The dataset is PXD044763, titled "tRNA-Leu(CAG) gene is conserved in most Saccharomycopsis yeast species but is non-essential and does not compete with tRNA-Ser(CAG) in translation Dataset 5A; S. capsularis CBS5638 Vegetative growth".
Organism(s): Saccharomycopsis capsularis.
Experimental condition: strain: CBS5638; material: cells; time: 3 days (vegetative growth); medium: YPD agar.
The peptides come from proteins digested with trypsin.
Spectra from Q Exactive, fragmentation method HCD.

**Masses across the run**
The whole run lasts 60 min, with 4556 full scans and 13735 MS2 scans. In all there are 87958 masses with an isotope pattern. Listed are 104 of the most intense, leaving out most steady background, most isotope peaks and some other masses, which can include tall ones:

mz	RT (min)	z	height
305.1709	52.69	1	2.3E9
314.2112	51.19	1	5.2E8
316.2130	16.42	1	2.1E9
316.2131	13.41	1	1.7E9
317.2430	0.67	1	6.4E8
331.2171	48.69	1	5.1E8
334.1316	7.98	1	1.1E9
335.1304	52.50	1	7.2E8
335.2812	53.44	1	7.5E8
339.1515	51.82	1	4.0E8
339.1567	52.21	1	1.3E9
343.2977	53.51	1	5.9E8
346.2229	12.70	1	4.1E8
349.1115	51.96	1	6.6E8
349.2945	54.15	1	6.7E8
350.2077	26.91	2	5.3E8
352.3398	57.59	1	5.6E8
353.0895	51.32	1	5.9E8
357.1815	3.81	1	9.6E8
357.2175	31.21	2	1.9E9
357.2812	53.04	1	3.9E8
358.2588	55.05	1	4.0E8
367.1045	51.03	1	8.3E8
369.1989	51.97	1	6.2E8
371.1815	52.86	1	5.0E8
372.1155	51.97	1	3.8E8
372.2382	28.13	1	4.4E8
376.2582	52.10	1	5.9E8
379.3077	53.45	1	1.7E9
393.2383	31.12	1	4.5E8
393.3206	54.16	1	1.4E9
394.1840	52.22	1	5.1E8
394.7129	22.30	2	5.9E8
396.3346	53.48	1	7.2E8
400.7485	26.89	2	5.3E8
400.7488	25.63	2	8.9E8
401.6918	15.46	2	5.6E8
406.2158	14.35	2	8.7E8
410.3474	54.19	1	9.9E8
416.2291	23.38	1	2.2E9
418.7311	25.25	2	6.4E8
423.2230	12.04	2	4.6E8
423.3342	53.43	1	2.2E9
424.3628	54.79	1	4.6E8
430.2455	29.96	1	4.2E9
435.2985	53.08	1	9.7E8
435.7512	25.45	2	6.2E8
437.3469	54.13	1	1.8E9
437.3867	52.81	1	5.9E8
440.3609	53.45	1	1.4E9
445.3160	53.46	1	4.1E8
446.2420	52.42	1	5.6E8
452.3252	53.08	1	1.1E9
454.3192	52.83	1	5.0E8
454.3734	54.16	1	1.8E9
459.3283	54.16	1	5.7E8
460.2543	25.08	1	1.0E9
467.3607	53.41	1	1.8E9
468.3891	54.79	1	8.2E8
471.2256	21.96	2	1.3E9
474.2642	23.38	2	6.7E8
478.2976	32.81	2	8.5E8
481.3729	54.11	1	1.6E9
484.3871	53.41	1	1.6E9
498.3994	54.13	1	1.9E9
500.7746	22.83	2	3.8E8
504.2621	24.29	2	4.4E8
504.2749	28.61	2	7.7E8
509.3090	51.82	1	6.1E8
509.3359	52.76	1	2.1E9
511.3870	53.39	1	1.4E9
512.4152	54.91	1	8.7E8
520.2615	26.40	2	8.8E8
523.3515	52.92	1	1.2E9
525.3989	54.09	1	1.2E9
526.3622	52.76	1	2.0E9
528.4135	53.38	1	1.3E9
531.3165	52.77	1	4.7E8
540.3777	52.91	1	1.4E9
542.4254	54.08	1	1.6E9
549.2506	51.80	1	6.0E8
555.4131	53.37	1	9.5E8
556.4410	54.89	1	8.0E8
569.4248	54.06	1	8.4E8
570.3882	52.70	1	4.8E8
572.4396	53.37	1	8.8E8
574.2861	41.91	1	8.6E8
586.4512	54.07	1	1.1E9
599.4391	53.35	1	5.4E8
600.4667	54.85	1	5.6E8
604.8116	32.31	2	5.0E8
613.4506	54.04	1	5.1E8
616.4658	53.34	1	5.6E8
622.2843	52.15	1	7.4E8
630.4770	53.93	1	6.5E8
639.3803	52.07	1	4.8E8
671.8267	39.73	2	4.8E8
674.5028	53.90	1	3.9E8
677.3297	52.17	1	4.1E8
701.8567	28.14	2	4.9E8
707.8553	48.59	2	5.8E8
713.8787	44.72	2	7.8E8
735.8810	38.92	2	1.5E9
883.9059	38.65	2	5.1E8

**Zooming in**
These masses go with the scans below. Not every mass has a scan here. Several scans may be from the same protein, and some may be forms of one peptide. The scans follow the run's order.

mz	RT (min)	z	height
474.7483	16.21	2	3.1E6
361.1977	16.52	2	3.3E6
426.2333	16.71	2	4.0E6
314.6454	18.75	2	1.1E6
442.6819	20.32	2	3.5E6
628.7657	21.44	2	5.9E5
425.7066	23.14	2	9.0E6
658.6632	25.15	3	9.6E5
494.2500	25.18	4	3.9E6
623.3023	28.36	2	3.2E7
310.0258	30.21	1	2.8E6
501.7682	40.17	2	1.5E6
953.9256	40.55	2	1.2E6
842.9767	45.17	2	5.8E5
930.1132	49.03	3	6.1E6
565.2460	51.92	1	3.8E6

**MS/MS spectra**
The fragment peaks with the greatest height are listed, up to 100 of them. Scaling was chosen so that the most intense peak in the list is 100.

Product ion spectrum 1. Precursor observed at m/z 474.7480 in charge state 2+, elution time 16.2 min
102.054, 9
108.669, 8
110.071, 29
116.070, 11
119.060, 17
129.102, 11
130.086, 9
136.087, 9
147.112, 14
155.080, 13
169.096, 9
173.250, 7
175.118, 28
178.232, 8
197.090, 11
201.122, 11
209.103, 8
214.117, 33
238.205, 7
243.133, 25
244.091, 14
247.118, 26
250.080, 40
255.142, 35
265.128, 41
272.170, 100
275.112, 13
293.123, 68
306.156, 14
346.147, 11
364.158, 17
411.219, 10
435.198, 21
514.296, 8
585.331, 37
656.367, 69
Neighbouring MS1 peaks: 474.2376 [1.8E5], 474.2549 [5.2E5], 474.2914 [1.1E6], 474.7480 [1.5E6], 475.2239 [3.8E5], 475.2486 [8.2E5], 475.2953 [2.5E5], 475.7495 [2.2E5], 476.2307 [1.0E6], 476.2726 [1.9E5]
ID: (+26)-EHAALEPR
Estimated confidence: good
Other possibilities: none close
From: Aconitate hydratase, mitochondrial (DASC09_030410, A0AAV5QMB7, Saccharomycopsis crataegensis)
Matched peaks: Imm-E = 102.05; Imm-H = 110.07; y1 = 175.12; int HA = 209.10; int LE = 243.13; y2-NH3 = 255.14; a2 = 265.13; y2 = 272.17; b2-H2O = 275.11; b2 = 293.12; b3-H2O = 346.15; b3 = 364.16; int ALEP = 411.22; b4 = 435.20; y4 = 514.30; y5 = 585.33; y6 = 656.37

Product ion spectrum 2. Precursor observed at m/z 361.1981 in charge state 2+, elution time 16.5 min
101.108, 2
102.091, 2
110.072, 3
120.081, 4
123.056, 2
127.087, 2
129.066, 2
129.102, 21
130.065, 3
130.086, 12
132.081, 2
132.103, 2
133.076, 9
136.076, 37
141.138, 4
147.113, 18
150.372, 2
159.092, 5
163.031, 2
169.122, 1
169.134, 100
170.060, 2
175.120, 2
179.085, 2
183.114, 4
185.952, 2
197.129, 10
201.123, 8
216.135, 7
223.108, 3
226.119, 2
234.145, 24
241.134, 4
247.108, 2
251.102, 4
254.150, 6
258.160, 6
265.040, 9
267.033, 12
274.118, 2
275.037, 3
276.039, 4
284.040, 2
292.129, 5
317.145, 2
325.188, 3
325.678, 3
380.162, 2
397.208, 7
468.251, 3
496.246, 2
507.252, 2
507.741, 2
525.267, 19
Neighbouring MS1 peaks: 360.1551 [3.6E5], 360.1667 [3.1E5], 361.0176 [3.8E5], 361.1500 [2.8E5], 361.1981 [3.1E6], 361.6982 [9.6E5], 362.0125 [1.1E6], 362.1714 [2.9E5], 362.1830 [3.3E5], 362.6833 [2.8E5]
ID: (+26)-AVGAYSK
Estimated confidence: good
Other possibilities: none close
From: Protease 1 (P15636, Achromobacter lyticus), a common contaminant
Matched peaks: Imm-K = 101.11; int GA = 129.07; y1-H2O = 129.10; y1-NH3 = 130.09; Imm-Y = 136.08; y1 = 147.11; a2 = 169.13; b2 = 197.13; y2-H2O = 216.14; int YS-CO = 223.11; y2 = 234.15; int YS = 251.10; b3 = 254.15; int GAY = 292.13; b4 = 325.19; y3 = 397.21; y4 = 468.25; y5-H2O = 507.25; y5 = 525.27

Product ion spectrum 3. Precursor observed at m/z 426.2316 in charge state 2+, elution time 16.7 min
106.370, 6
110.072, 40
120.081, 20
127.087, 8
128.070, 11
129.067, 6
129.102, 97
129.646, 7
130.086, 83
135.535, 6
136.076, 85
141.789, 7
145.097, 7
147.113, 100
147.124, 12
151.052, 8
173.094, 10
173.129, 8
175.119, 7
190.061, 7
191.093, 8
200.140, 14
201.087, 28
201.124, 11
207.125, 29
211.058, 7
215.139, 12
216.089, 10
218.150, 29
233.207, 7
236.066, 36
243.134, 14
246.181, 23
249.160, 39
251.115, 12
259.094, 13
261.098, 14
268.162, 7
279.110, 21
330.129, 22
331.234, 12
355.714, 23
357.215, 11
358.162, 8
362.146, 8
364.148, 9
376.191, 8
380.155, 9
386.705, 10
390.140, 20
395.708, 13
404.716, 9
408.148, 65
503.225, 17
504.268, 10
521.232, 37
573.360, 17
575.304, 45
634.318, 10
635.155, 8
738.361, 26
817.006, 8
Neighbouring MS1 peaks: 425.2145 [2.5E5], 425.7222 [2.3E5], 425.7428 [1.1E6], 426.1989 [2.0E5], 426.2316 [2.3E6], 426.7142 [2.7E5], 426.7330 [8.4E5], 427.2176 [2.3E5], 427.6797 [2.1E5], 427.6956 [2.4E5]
ID: (+26)-DHEILAK
Estimated confidence: good
Other possibilities: none close
From: Hsp10 protein (DASC09_005420, A0AAV5QEZ1, Saccharomycopsis crataegensis)
Matched peaks: Imm-H = 110.07; y1-H2O = 129.10; y1-NH3 = 130.09; y1 = 147.11; y2-H2O = 200.14; y2-NH3 = 201.12; int EI-CO = 215.14; y2 = 218.15; int EI = 243.13; a2 = 251.12; b2-H2O = 261.10; b2 = 279.11; y3 = 331.23; y6++ = 355.71; a3 = 380.16; b3-H2O = 390.14; b3 = 408.15; b4-H2O = 503.23; b4 = 521.23; y5 = 573.36; b5 = 634.32

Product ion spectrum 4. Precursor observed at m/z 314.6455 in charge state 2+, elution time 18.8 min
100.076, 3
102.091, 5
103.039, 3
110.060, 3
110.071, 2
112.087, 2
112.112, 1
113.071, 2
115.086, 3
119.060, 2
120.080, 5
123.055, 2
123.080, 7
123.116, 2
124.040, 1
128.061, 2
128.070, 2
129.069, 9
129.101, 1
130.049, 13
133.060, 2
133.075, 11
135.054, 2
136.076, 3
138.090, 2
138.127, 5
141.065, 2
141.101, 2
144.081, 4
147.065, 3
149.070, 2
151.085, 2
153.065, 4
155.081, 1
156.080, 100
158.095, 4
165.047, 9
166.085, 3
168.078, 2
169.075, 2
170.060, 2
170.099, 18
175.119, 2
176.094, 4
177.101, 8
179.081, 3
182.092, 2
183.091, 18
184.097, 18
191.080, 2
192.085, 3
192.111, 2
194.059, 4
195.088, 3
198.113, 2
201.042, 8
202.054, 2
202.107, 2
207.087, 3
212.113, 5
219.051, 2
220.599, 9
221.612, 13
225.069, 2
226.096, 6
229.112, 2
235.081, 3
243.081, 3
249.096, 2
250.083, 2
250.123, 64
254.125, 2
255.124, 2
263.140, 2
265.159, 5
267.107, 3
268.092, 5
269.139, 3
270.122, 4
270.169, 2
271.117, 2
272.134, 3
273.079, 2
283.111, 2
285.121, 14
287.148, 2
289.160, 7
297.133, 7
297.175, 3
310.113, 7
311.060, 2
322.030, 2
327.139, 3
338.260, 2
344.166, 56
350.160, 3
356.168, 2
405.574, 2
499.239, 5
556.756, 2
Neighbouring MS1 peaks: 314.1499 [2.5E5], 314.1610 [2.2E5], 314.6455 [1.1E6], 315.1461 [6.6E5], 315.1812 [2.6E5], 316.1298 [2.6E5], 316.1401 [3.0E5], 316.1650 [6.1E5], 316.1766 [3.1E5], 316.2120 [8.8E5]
ID: unassigned

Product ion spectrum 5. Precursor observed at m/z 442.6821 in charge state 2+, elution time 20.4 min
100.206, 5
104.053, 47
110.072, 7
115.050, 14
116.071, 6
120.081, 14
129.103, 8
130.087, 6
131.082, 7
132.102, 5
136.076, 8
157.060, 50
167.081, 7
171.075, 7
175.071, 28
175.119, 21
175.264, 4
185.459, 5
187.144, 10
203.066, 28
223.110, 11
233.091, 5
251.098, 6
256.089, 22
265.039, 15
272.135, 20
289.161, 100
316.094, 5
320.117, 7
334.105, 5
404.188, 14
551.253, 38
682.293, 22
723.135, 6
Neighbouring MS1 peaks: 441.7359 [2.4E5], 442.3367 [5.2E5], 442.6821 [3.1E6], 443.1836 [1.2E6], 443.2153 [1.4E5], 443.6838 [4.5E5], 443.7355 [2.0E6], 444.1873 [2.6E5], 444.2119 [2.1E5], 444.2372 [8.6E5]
ID: SDMFDNR
Estimated confidence: firm
Other possibilities: none close
From: Translation termination factor eRF1 (DASC09_043100, A0AAV5QPW8, Saccharomycopsis crataegensis)
Matched peaks: Imm-M = 104.05; Imm-F = 120.08; a2 = 175.07; y1 = 175.12; b2 = 203.07; y2-NH3 = 272.14; y2 = 289.16; b3-H2O = 316.09; b3 = 334.11; y3 = 404.19; y4 = 551.25; y5 = 682.29

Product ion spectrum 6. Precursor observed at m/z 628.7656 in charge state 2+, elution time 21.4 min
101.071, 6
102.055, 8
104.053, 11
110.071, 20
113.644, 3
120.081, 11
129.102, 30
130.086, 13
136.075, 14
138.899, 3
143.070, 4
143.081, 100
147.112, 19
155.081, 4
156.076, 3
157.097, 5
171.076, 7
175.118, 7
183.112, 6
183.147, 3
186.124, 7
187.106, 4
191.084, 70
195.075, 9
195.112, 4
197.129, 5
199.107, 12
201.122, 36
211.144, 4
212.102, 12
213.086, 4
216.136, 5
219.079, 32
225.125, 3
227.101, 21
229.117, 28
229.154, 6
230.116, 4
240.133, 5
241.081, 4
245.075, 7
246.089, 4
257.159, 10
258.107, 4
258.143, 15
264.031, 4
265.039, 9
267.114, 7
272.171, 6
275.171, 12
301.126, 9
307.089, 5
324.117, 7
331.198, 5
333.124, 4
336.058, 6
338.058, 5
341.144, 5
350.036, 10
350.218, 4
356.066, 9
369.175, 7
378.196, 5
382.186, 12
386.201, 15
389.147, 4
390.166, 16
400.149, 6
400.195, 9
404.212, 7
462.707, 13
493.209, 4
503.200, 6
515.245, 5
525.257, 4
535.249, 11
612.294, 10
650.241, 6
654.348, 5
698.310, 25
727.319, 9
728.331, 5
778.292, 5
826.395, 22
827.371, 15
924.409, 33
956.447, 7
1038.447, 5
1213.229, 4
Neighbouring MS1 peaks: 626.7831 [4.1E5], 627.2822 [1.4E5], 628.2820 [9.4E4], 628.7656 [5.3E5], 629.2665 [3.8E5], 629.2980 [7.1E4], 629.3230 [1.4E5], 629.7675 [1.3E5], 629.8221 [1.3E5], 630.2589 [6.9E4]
ID: no reliable match

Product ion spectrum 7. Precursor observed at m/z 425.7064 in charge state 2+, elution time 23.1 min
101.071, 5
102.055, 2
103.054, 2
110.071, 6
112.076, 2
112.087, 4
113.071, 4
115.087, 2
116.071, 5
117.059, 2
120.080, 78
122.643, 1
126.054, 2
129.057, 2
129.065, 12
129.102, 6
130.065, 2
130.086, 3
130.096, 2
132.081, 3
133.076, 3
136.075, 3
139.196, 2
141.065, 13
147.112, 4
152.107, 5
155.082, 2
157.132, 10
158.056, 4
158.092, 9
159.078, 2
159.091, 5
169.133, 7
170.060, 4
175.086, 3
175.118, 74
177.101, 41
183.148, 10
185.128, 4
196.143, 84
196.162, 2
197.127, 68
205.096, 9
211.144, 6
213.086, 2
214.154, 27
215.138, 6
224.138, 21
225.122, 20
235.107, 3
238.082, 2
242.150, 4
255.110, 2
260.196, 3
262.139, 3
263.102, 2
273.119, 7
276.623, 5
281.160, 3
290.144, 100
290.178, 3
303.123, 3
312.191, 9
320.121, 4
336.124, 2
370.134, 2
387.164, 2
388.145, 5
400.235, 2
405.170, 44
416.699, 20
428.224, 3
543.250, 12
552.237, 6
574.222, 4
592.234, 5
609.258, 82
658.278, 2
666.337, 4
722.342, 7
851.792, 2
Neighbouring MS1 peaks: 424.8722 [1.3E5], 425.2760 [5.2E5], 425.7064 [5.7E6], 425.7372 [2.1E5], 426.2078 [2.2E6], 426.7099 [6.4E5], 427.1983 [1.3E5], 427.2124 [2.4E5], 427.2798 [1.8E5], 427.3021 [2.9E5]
ID: QLGFDDR
Estimated confidence: firm
Other possibilities: none close
From: Pyrimidine-specific carbamoyl phosphate synthase-aspartate carbamoyl transferase (DASC09_030610, A0AAV5QM84, Saccharomycopsis crataegensis)
Matched peaks: a1 = 101.07; Imm-R-NH3 = 112.09; Imm-F = 120.08; y1-NH3 = 158.09; y1 = 175.12; int GF-CO = 177.10; int GF = 205.10; a2 = 214.15; b2-H2O = 224.14; b2-NH3 = 225.12; int FD-CO = 235.11; b2 = 242.15; int FD = 263.10; y2-NH3 = 273.12; y4++ = 276.62; b3-H2O = 281.16; y2 = 290.14; int GFD = 320.12; y3-H2O = 387.16; y3-NH3 = 388.15; y3 = 405.17; p-H2O++ = 416.70; b4-H2O = 428.22; b5-H2O = 543.25; y4 = 552.24; y5-NH3 = 592.23; y5 = 609.26; b6-H2O = 658.28; y6 = 722.34

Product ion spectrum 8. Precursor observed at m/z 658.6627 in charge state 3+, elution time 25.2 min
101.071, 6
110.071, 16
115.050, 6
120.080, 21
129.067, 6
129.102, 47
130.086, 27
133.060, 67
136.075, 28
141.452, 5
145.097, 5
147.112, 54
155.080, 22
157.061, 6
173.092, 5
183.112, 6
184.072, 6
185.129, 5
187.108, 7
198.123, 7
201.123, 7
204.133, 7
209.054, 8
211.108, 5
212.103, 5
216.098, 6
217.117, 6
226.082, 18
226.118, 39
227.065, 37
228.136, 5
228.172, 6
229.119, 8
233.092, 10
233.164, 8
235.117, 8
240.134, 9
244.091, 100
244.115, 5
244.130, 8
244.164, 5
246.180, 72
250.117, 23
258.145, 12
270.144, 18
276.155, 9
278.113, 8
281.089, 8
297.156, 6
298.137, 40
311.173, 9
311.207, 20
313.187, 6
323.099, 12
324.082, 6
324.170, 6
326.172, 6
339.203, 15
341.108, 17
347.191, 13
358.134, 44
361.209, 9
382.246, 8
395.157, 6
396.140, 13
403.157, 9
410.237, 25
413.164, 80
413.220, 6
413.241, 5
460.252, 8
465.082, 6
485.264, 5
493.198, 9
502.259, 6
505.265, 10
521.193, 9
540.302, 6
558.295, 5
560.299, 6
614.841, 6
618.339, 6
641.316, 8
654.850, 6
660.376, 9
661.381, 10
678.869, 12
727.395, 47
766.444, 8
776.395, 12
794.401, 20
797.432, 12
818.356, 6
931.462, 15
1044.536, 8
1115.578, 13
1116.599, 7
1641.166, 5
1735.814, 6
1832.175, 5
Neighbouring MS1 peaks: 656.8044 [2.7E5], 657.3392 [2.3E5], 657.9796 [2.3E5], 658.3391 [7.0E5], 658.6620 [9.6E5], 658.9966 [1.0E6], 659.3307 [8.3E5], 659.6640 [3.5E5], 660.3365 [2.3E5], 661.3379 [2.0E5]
ID: DQNYPGAIAIHHPNVAEK
Estimated confidence: firm
Other possibilities: none close
From: Protease 1 (P15636, Achromobacter lyticus), a common contaminant
Matched peaks: Imm-Q = 101.07; Imm-H = 110.07; y1-H2O = 129.10; y1-NH3 = 130.09; Imm-Y = 136.08; y1 = 147.11; a2 = 216.10; b2-H2O = 226.08; int PGA = 226.12; b2-NH3 = 227.07; b2 = 244.09; y2-H2O = 258.15; y2 = 276.16; int GAIA = 313.19; int PGAI = 339.20; b3-NH3 = 341.11; y3 = 347.19; b3 = 358.13; int PGAIA = 410.24; a4 = 493.20; b4 = 521.19; y10++ = 558.30; y5 = 560.30; y11++ = 614.84; y13++ = 678.87; y14++ = 727.40; y7-H2O = 776.40; y7 = 794.40; y8 = 931.46; y9 = 1044.54; y10 = 1115.58

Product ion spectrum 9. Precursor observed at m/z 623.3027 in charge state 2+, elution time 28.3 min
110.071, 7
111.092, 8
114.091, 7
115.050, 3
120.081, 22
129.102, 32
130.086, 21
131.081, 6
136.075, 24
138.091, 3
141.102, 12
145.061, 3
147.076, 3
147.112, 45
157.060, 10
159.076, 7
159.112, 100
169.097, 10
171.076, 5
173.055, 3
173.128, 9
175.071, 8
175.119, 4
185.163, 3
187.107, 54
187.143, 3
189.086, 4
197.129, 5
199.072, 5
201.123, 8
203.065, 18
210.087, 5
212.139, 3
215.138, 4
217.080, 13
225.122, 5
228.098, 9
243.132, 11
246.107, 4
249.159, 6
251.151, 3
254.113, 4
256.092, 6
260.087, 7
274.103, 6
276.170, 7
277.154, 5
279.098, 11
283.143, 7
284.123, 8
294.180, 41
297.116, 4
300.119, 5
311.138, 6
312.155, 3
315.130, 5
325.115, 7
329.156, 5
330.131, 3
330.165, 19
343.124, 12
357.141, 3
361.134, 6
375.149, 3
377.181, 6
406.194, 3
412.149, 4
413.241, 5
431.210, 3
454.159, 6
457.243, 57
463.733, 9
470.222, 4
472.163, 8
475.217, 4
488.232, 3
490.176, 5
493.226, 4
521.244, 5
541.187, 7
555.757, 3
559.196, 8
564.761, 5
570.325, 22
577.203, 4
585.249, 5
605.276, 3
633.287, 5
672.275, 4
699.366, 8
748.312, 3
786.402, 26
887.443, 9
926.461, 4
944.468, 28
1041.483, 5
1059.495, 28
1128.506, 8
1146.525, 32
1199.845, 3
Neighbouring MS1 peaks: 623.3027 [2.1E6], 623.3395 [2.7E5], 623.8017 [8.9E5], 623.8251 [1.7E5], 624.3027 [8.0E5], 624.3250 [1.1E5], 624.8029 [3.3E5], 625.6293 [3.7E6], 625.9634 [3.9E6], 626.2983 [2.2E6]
ID: unidentified

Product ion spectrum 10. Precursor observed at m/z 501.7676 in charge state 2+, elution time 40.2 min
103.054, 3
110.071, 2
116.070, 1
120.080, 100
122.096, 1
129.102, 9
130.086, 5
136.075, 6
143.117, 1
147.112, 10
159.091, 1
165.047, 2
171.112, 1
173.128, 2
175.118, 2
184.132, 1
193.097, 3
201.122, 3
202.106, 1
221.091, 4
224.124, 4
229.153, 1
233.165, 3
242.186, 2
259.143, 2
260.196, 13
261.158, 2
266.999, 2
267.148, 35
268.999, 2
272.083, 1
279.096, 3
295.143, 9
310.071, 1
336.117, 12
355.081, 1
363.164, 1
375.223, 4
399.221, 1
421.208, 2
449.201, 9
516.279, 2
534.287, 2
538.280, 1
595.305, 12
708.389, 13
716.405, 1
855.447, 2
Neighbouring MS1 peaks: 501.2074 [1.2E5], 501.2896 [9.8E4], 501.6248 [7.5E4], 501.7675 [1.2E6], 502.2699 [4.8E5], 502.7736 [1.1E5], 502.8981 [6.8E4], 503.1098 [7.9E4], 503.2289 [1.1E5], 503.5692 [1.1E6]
ID: FFIGYDLK
Estimated confidence: firm
Other possibilities: none close
From: NADH dehydrogenase [ubiquinone] 1 alpha subcomplex subunit (DASC09_046900, A0AAV5QS19, Saccharomycopsis crataegensis)
Matched peaks: Imm-F = 120.08; y1-H2O = 129.10; y1-NH3 = 130.09; Imm-Y = 136.08; int IG-CO = 143.12; y1 = 147.11; int IG = 171.11; int GY-CO = 193.10; int GY = 221.09; int FI-CO = 233.17; y2-H2O = 242.19; y2 = 260.20; int FI = 261.16; a2 = 267.15; int YD = 279.10; b2 = 295.14; int GYD = 336.12; y3 = 375.22; int IGYD = 449.20; y4 = 538.28; y5 = 595.31; y6 = 708.39; y7 = 855.45

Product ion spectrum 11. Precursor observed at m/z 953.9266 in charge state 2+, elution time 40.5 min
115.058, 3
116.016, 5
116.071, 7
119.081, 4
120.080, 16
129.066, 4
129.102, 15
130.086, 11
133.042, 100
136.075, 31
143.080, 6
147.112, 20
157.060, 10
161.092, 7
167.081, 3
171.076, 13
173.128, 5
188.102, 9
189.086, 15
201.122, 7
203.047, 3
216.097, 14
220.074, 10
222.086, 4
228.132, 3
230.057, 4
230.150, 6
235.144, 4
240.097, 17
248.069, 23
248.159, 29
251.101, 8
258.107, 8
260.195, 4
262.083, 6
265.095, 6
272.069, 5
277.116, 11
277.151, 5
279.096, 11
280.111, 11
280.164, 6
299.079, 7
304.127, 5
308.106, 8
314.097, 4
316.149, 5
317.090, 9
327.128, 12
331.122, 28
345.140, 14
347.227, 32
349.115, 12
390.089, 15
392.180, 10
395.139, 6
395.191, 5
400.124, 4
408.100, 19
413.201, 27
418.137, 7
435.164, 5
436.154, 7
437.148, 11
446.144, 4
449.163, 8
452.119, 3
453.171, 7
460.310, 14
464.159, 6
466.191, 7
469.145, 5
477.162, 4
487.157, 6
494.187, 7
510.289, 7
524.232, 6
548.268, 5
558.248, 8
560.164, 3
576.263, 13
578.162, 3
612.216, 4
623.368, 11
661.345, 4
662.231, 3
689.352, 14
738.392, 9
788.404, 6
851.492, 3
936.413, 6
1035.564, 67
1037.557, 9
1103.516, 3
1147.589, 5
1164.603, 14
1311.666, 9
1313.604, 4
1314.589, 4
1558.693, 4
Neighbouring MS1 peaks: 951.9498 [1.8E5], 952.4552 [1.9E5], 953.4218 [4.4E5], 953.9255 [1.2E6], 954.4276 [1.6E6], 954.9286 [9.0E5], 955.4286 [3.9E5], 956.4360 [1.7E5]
ID: STC(cam)SC(cam)FEPSLDYIVTK
Estimated confidence: firm
Other possibilities: none close
From: Pyrimidine-specific carbamoyl phosphate synthase-aspartate carbamoyl transferase (DASC09_030610, A0AAV5QM84, Saccharomycopsis crataegensis)
Matched peaks: Imm-F = 120.08; y1-H2O = 129.10; y1-NH3 = 130.09; Imm-C(cam) = 133.04; Imm-Y = 136.08; y1 = 147.11; a2 = 161.09; b2-H2O = 171.08; b2 = 189.09; y2-H2O = 230.15; y2 = 248.16; int SLD = 316.15; y3 = 347.23; b3 = 349.12; int C(cam)SC(cam)-H2O = 390.09; int LDY = 392.18; int SC(cam)F = 395.14; int C(cam)SC(cam) = 408.10; int PSLD = 413.20; b4-H2O = 418.14; b4 = 436.15; int C(cam)FE = 437.15; y4 = 460.31; int PSLDY = 576.26; b5-H2O = 578.16; y5 = 623.37; y6 = 738.39; y7 = 851.49; y9 = 1035.56; y10-NH3 = 1147.59; y10 = 1164.60; y11 = 1311.67

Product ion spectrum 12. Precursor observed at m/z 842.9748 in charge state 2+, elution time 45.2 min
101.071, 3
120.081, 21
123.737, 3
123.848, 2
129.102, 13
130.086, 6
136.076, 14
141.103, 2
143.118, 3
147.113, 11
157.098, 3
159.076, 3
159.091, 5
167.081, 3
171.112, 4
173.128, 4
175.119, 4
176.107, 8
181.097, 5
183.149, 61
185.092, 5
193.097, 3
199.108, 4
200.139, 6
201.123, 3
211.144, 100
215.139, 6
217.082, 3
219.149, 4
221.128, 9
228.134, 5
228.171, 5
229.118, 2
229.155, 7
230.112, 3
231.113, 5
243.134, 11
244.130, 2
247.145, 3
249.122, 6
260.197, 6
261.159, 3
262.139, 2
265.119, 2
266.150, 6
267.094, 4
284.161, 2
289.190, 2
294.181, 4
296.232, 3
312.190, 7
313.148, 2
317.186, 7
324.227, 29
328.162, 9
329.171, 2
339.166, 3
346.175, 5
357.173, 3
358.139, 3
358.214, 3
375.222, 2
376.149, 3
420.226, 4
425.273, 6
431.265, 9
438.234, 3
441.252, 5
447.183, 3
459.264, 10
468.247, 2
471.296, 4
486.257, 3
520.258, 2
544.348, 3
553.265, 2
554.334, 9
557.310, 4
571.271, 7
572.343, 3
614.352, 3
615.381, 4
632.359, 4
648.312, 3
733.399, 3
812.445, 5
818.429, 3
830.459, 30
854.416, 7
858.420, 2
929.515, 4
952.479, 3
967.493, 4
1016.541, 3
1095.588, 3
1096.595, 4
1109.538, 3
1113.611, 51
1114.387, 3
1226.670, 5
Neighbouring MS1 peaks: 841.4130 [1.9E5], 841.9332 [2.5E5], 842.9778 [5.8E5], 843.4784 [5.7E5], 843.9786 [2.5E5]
ID: FTPLLPSVPTGTVDLK
Estimated confidence: firm
Other possibilities: none close
From: NADH:ubiquinone reductase (non-electrogenic) (DASC09_038460, A0AAV5QP78, Saccharomycopsis crataegensis)
Matched peaks: Imm-F = 120.08; y1-H2O = 129.10; y1-NH3 = 130.09; y1 = 147.11; a2 = 221.13; b2-H2O = 231.11; b2 = 249.12; y2 = 260.20; int PSV-H2O = 266.15; int PSV = 284.16; int TPL-H2O = 294.18; int TPL = 312.19; int PLL = 324.23; b3-H2O = 328.16; b3 = 346.18; int PTGT = 357.17; y3 = 375.22; int TPLL = 425.27; a4 = 431.27; b4-H2O = 441.25; b4 = 459.26; a5 = 544.35; b5-H2O = 554.33; y11++ = 557.31; int PTGTVD = 571.27; b5 = 572.34; y6-H2O = 614.35; y6 = 632.36; y7 = 733.40; y8-H2O = 812.45; y8 = 830.46; y11-H2O = 1095.59; y11-NH3 = 1096.60; y11 = 1113.61

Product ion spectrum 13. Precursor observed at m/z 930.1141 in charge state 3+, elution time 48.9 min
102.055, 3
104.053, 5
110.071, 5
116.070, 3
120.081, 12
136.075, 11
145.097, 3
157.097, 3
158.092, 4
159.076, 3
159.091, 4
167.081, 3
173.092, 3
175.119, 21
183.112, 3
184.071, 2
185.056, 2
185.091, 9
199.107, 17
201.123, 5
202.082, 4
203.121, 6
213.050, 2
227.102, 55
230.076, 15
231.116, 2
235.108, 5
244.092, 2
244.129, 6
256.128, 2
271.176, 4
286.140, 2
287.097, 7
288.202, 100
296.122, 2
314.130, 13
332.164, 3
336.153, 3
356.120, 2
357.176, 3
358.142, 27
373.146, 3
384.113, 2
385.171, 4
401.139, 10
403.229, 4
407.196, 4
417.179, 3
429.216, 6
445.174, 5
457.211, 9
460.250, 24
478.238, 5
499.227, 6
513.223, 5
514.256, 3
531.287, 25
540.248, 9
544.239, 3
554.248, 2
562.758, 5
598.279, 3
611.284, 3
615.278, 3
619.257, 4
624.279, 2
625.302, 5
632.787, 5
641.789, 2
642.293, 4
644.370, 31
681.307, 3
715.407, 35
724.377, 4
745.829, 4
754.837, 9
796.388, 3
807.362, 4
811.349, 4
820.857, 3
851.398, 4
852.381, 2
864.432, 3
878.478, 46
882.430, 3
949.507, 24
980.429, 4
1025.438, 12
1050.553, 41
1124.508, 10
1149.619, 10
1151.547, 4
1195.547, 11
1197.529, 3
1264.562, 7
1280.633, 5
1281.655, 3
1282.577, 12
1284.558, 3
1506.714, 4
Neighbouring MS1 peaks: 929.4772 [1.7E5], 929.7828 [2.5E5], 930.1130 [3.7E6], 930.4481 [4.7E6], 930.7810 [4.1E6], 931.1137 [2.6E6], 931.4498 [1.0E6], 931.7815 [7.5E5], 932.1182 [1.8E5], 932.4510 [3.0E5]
ID: NDGNPATHAFVASPEMVTAYAIAGDLR
Estimated confidence: firm
Other possibilities: none close
From: Aconitate hydratase, mitochondrial (DASC09_030410, A0AAV5QMB7, Saccharomycopsis crataegensis)
Matched peaks: Imm-E = 102.06; Imm-M = 104.05; Imm-H = 110.07; Imm-F = 120.08; Imm-Y = 136.08; int AT-CO = 145.10; int SP-CO = 157.10; y1-NH3 = 158.09; int AS = 159.08; int SP-H2O = 167.08; int AT = 173.09; y1 = 175.12; int VT-H2O = 183.11; int SP = 185.09; int PE-CO = 199.11; int VT = 201.12; a2 = 202.08; int MV-CO = 203.12; b2-NH3 = 213.05; int PE = 227.10; b2 = 230.08; int MV = 231.12; int AY = 235.11; int AGD = 244.09; int ASP = 256.13; y2-NH3 = 271.18; int GDL = 286.14; b3 = 287.10; y2 = 288.20; int MVT = 332.16; int TAY = 336.15; int IAGD = 357.18; int PEM = 358.14; a4 = 373.15; b4-NH3 = 384.11; int ASPE = 385.17; b4 = 401.14; y3 = 403.23; int SPEM = 445.17; int PEMV = 457.21; y4 = 460.25; int PATHA = 478.24; b10++ = 513.22; y5-NH3 = 514.26; y5 = 531.29; b11-NH3++ = 554.25; b11++ = 562.76; b12++ = 598.28; b13-H2O++ = 632.79; b13++ = 641.79; b13++ M+1 = 642.29; y6 = 644.37; b14-H2O++ = 681.31; y7 = 715.41; b15-H2O++ = 745.83; b15++ = 754.84; b16-H2O++ = 811.35; y8 = 878.48; y9 = 949.51; b10 = 1025.44; y10 = 1050.55; b11 = 1124.51; y11 = 1149.62; b12 = 1195.55; b13-H2O = 1264.56; b13 = 1282.58

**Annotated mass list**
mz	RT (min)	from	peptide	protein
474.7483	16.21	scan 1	(+26)-EHAALEPR	Aconitate hydratase, mitochondrial (A0AAV5QMB7)
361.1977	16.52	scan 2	(+26)-AVGAYSK	Protease 1 (P15636) of Achromobacter lyticus, a contaminant
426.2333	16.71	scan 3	(+26)-DHEILAK	Hsp10 protein (A0AAV5QEZ1)
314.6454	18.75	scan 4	no label	-
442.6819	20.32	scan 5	SDMFDNR	Translation termination factor eRF1 (A0AAV5QPW8)
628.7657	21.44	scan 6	no label	-
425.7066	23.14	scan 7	QLGFDDR	Pyrimidine-specific carbamoyl phosphate synthase-aspartate carbamoyl transferase (A0AAV5QM84)
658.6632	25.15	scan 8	DQNYPGAIAIHHPNVAEK	Protease 1 (P15636) of Achromobacter lyticus, a contaminant
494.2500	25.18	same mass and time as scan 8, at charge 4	DQNYPGAIAIHHPNVAEK	Protease 1 (P15636) of Achromobacter lyticus, a contaminant
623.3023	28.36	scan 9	no label	-
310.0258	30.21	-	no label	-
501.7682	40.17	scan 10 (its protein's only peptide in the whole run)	FFIGYDLK	NADH dehydrogenase [ubiquinone] 1 alpha subcomplex subunit (A0AAV5QS19) (rests on one peptide)
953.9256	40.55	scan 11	STC(cam)SC(cam)FEPSLDYIVTK	Pyrimidine-specific carbamoyl phosphate synthase-aspartate carbamoyl transferase (A0AAV5QM84)
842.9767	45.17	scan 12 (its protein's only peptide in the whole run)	FTPLLPSVPTGTVDLK	NADH:ubiquinone reductase (non-electrogenic) (A0AAV5QP78) (rests on one peptide)
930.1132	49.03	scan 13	NDGNPATHAFVASPEMVTAYAIAGDLR	Aconitate hydratase, mitochondrial (A0AAV5QMB7)
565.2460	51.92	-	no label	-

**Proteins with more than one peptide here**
- Scans 1 and 13: 2 peptides of Aconitate hydratase, mitochondrial (DASC09_030410, A0AAV5QMB7, Saccharomycopsis crataegensis). These scans cover residues 482-508 and 674-681 of its 784 residues.
- Scans 2 and 8: 2 peptides of Protease 1 (P15636, Achromobacter lyticus), a common contaminant. These scans cover residues 229-235 and 343-360 of its 653 residues.
- Scans 7 and 11: 2 peptides of Pyrimidine-specific carbamoyl phosphate synthase-aspartate carbamoyl transferase (DASC09_030610, A0AAV5QM84, Saccharomycopsis crataegensis). These scans cover residues 765-780 and 910-916 of its 1884 residues.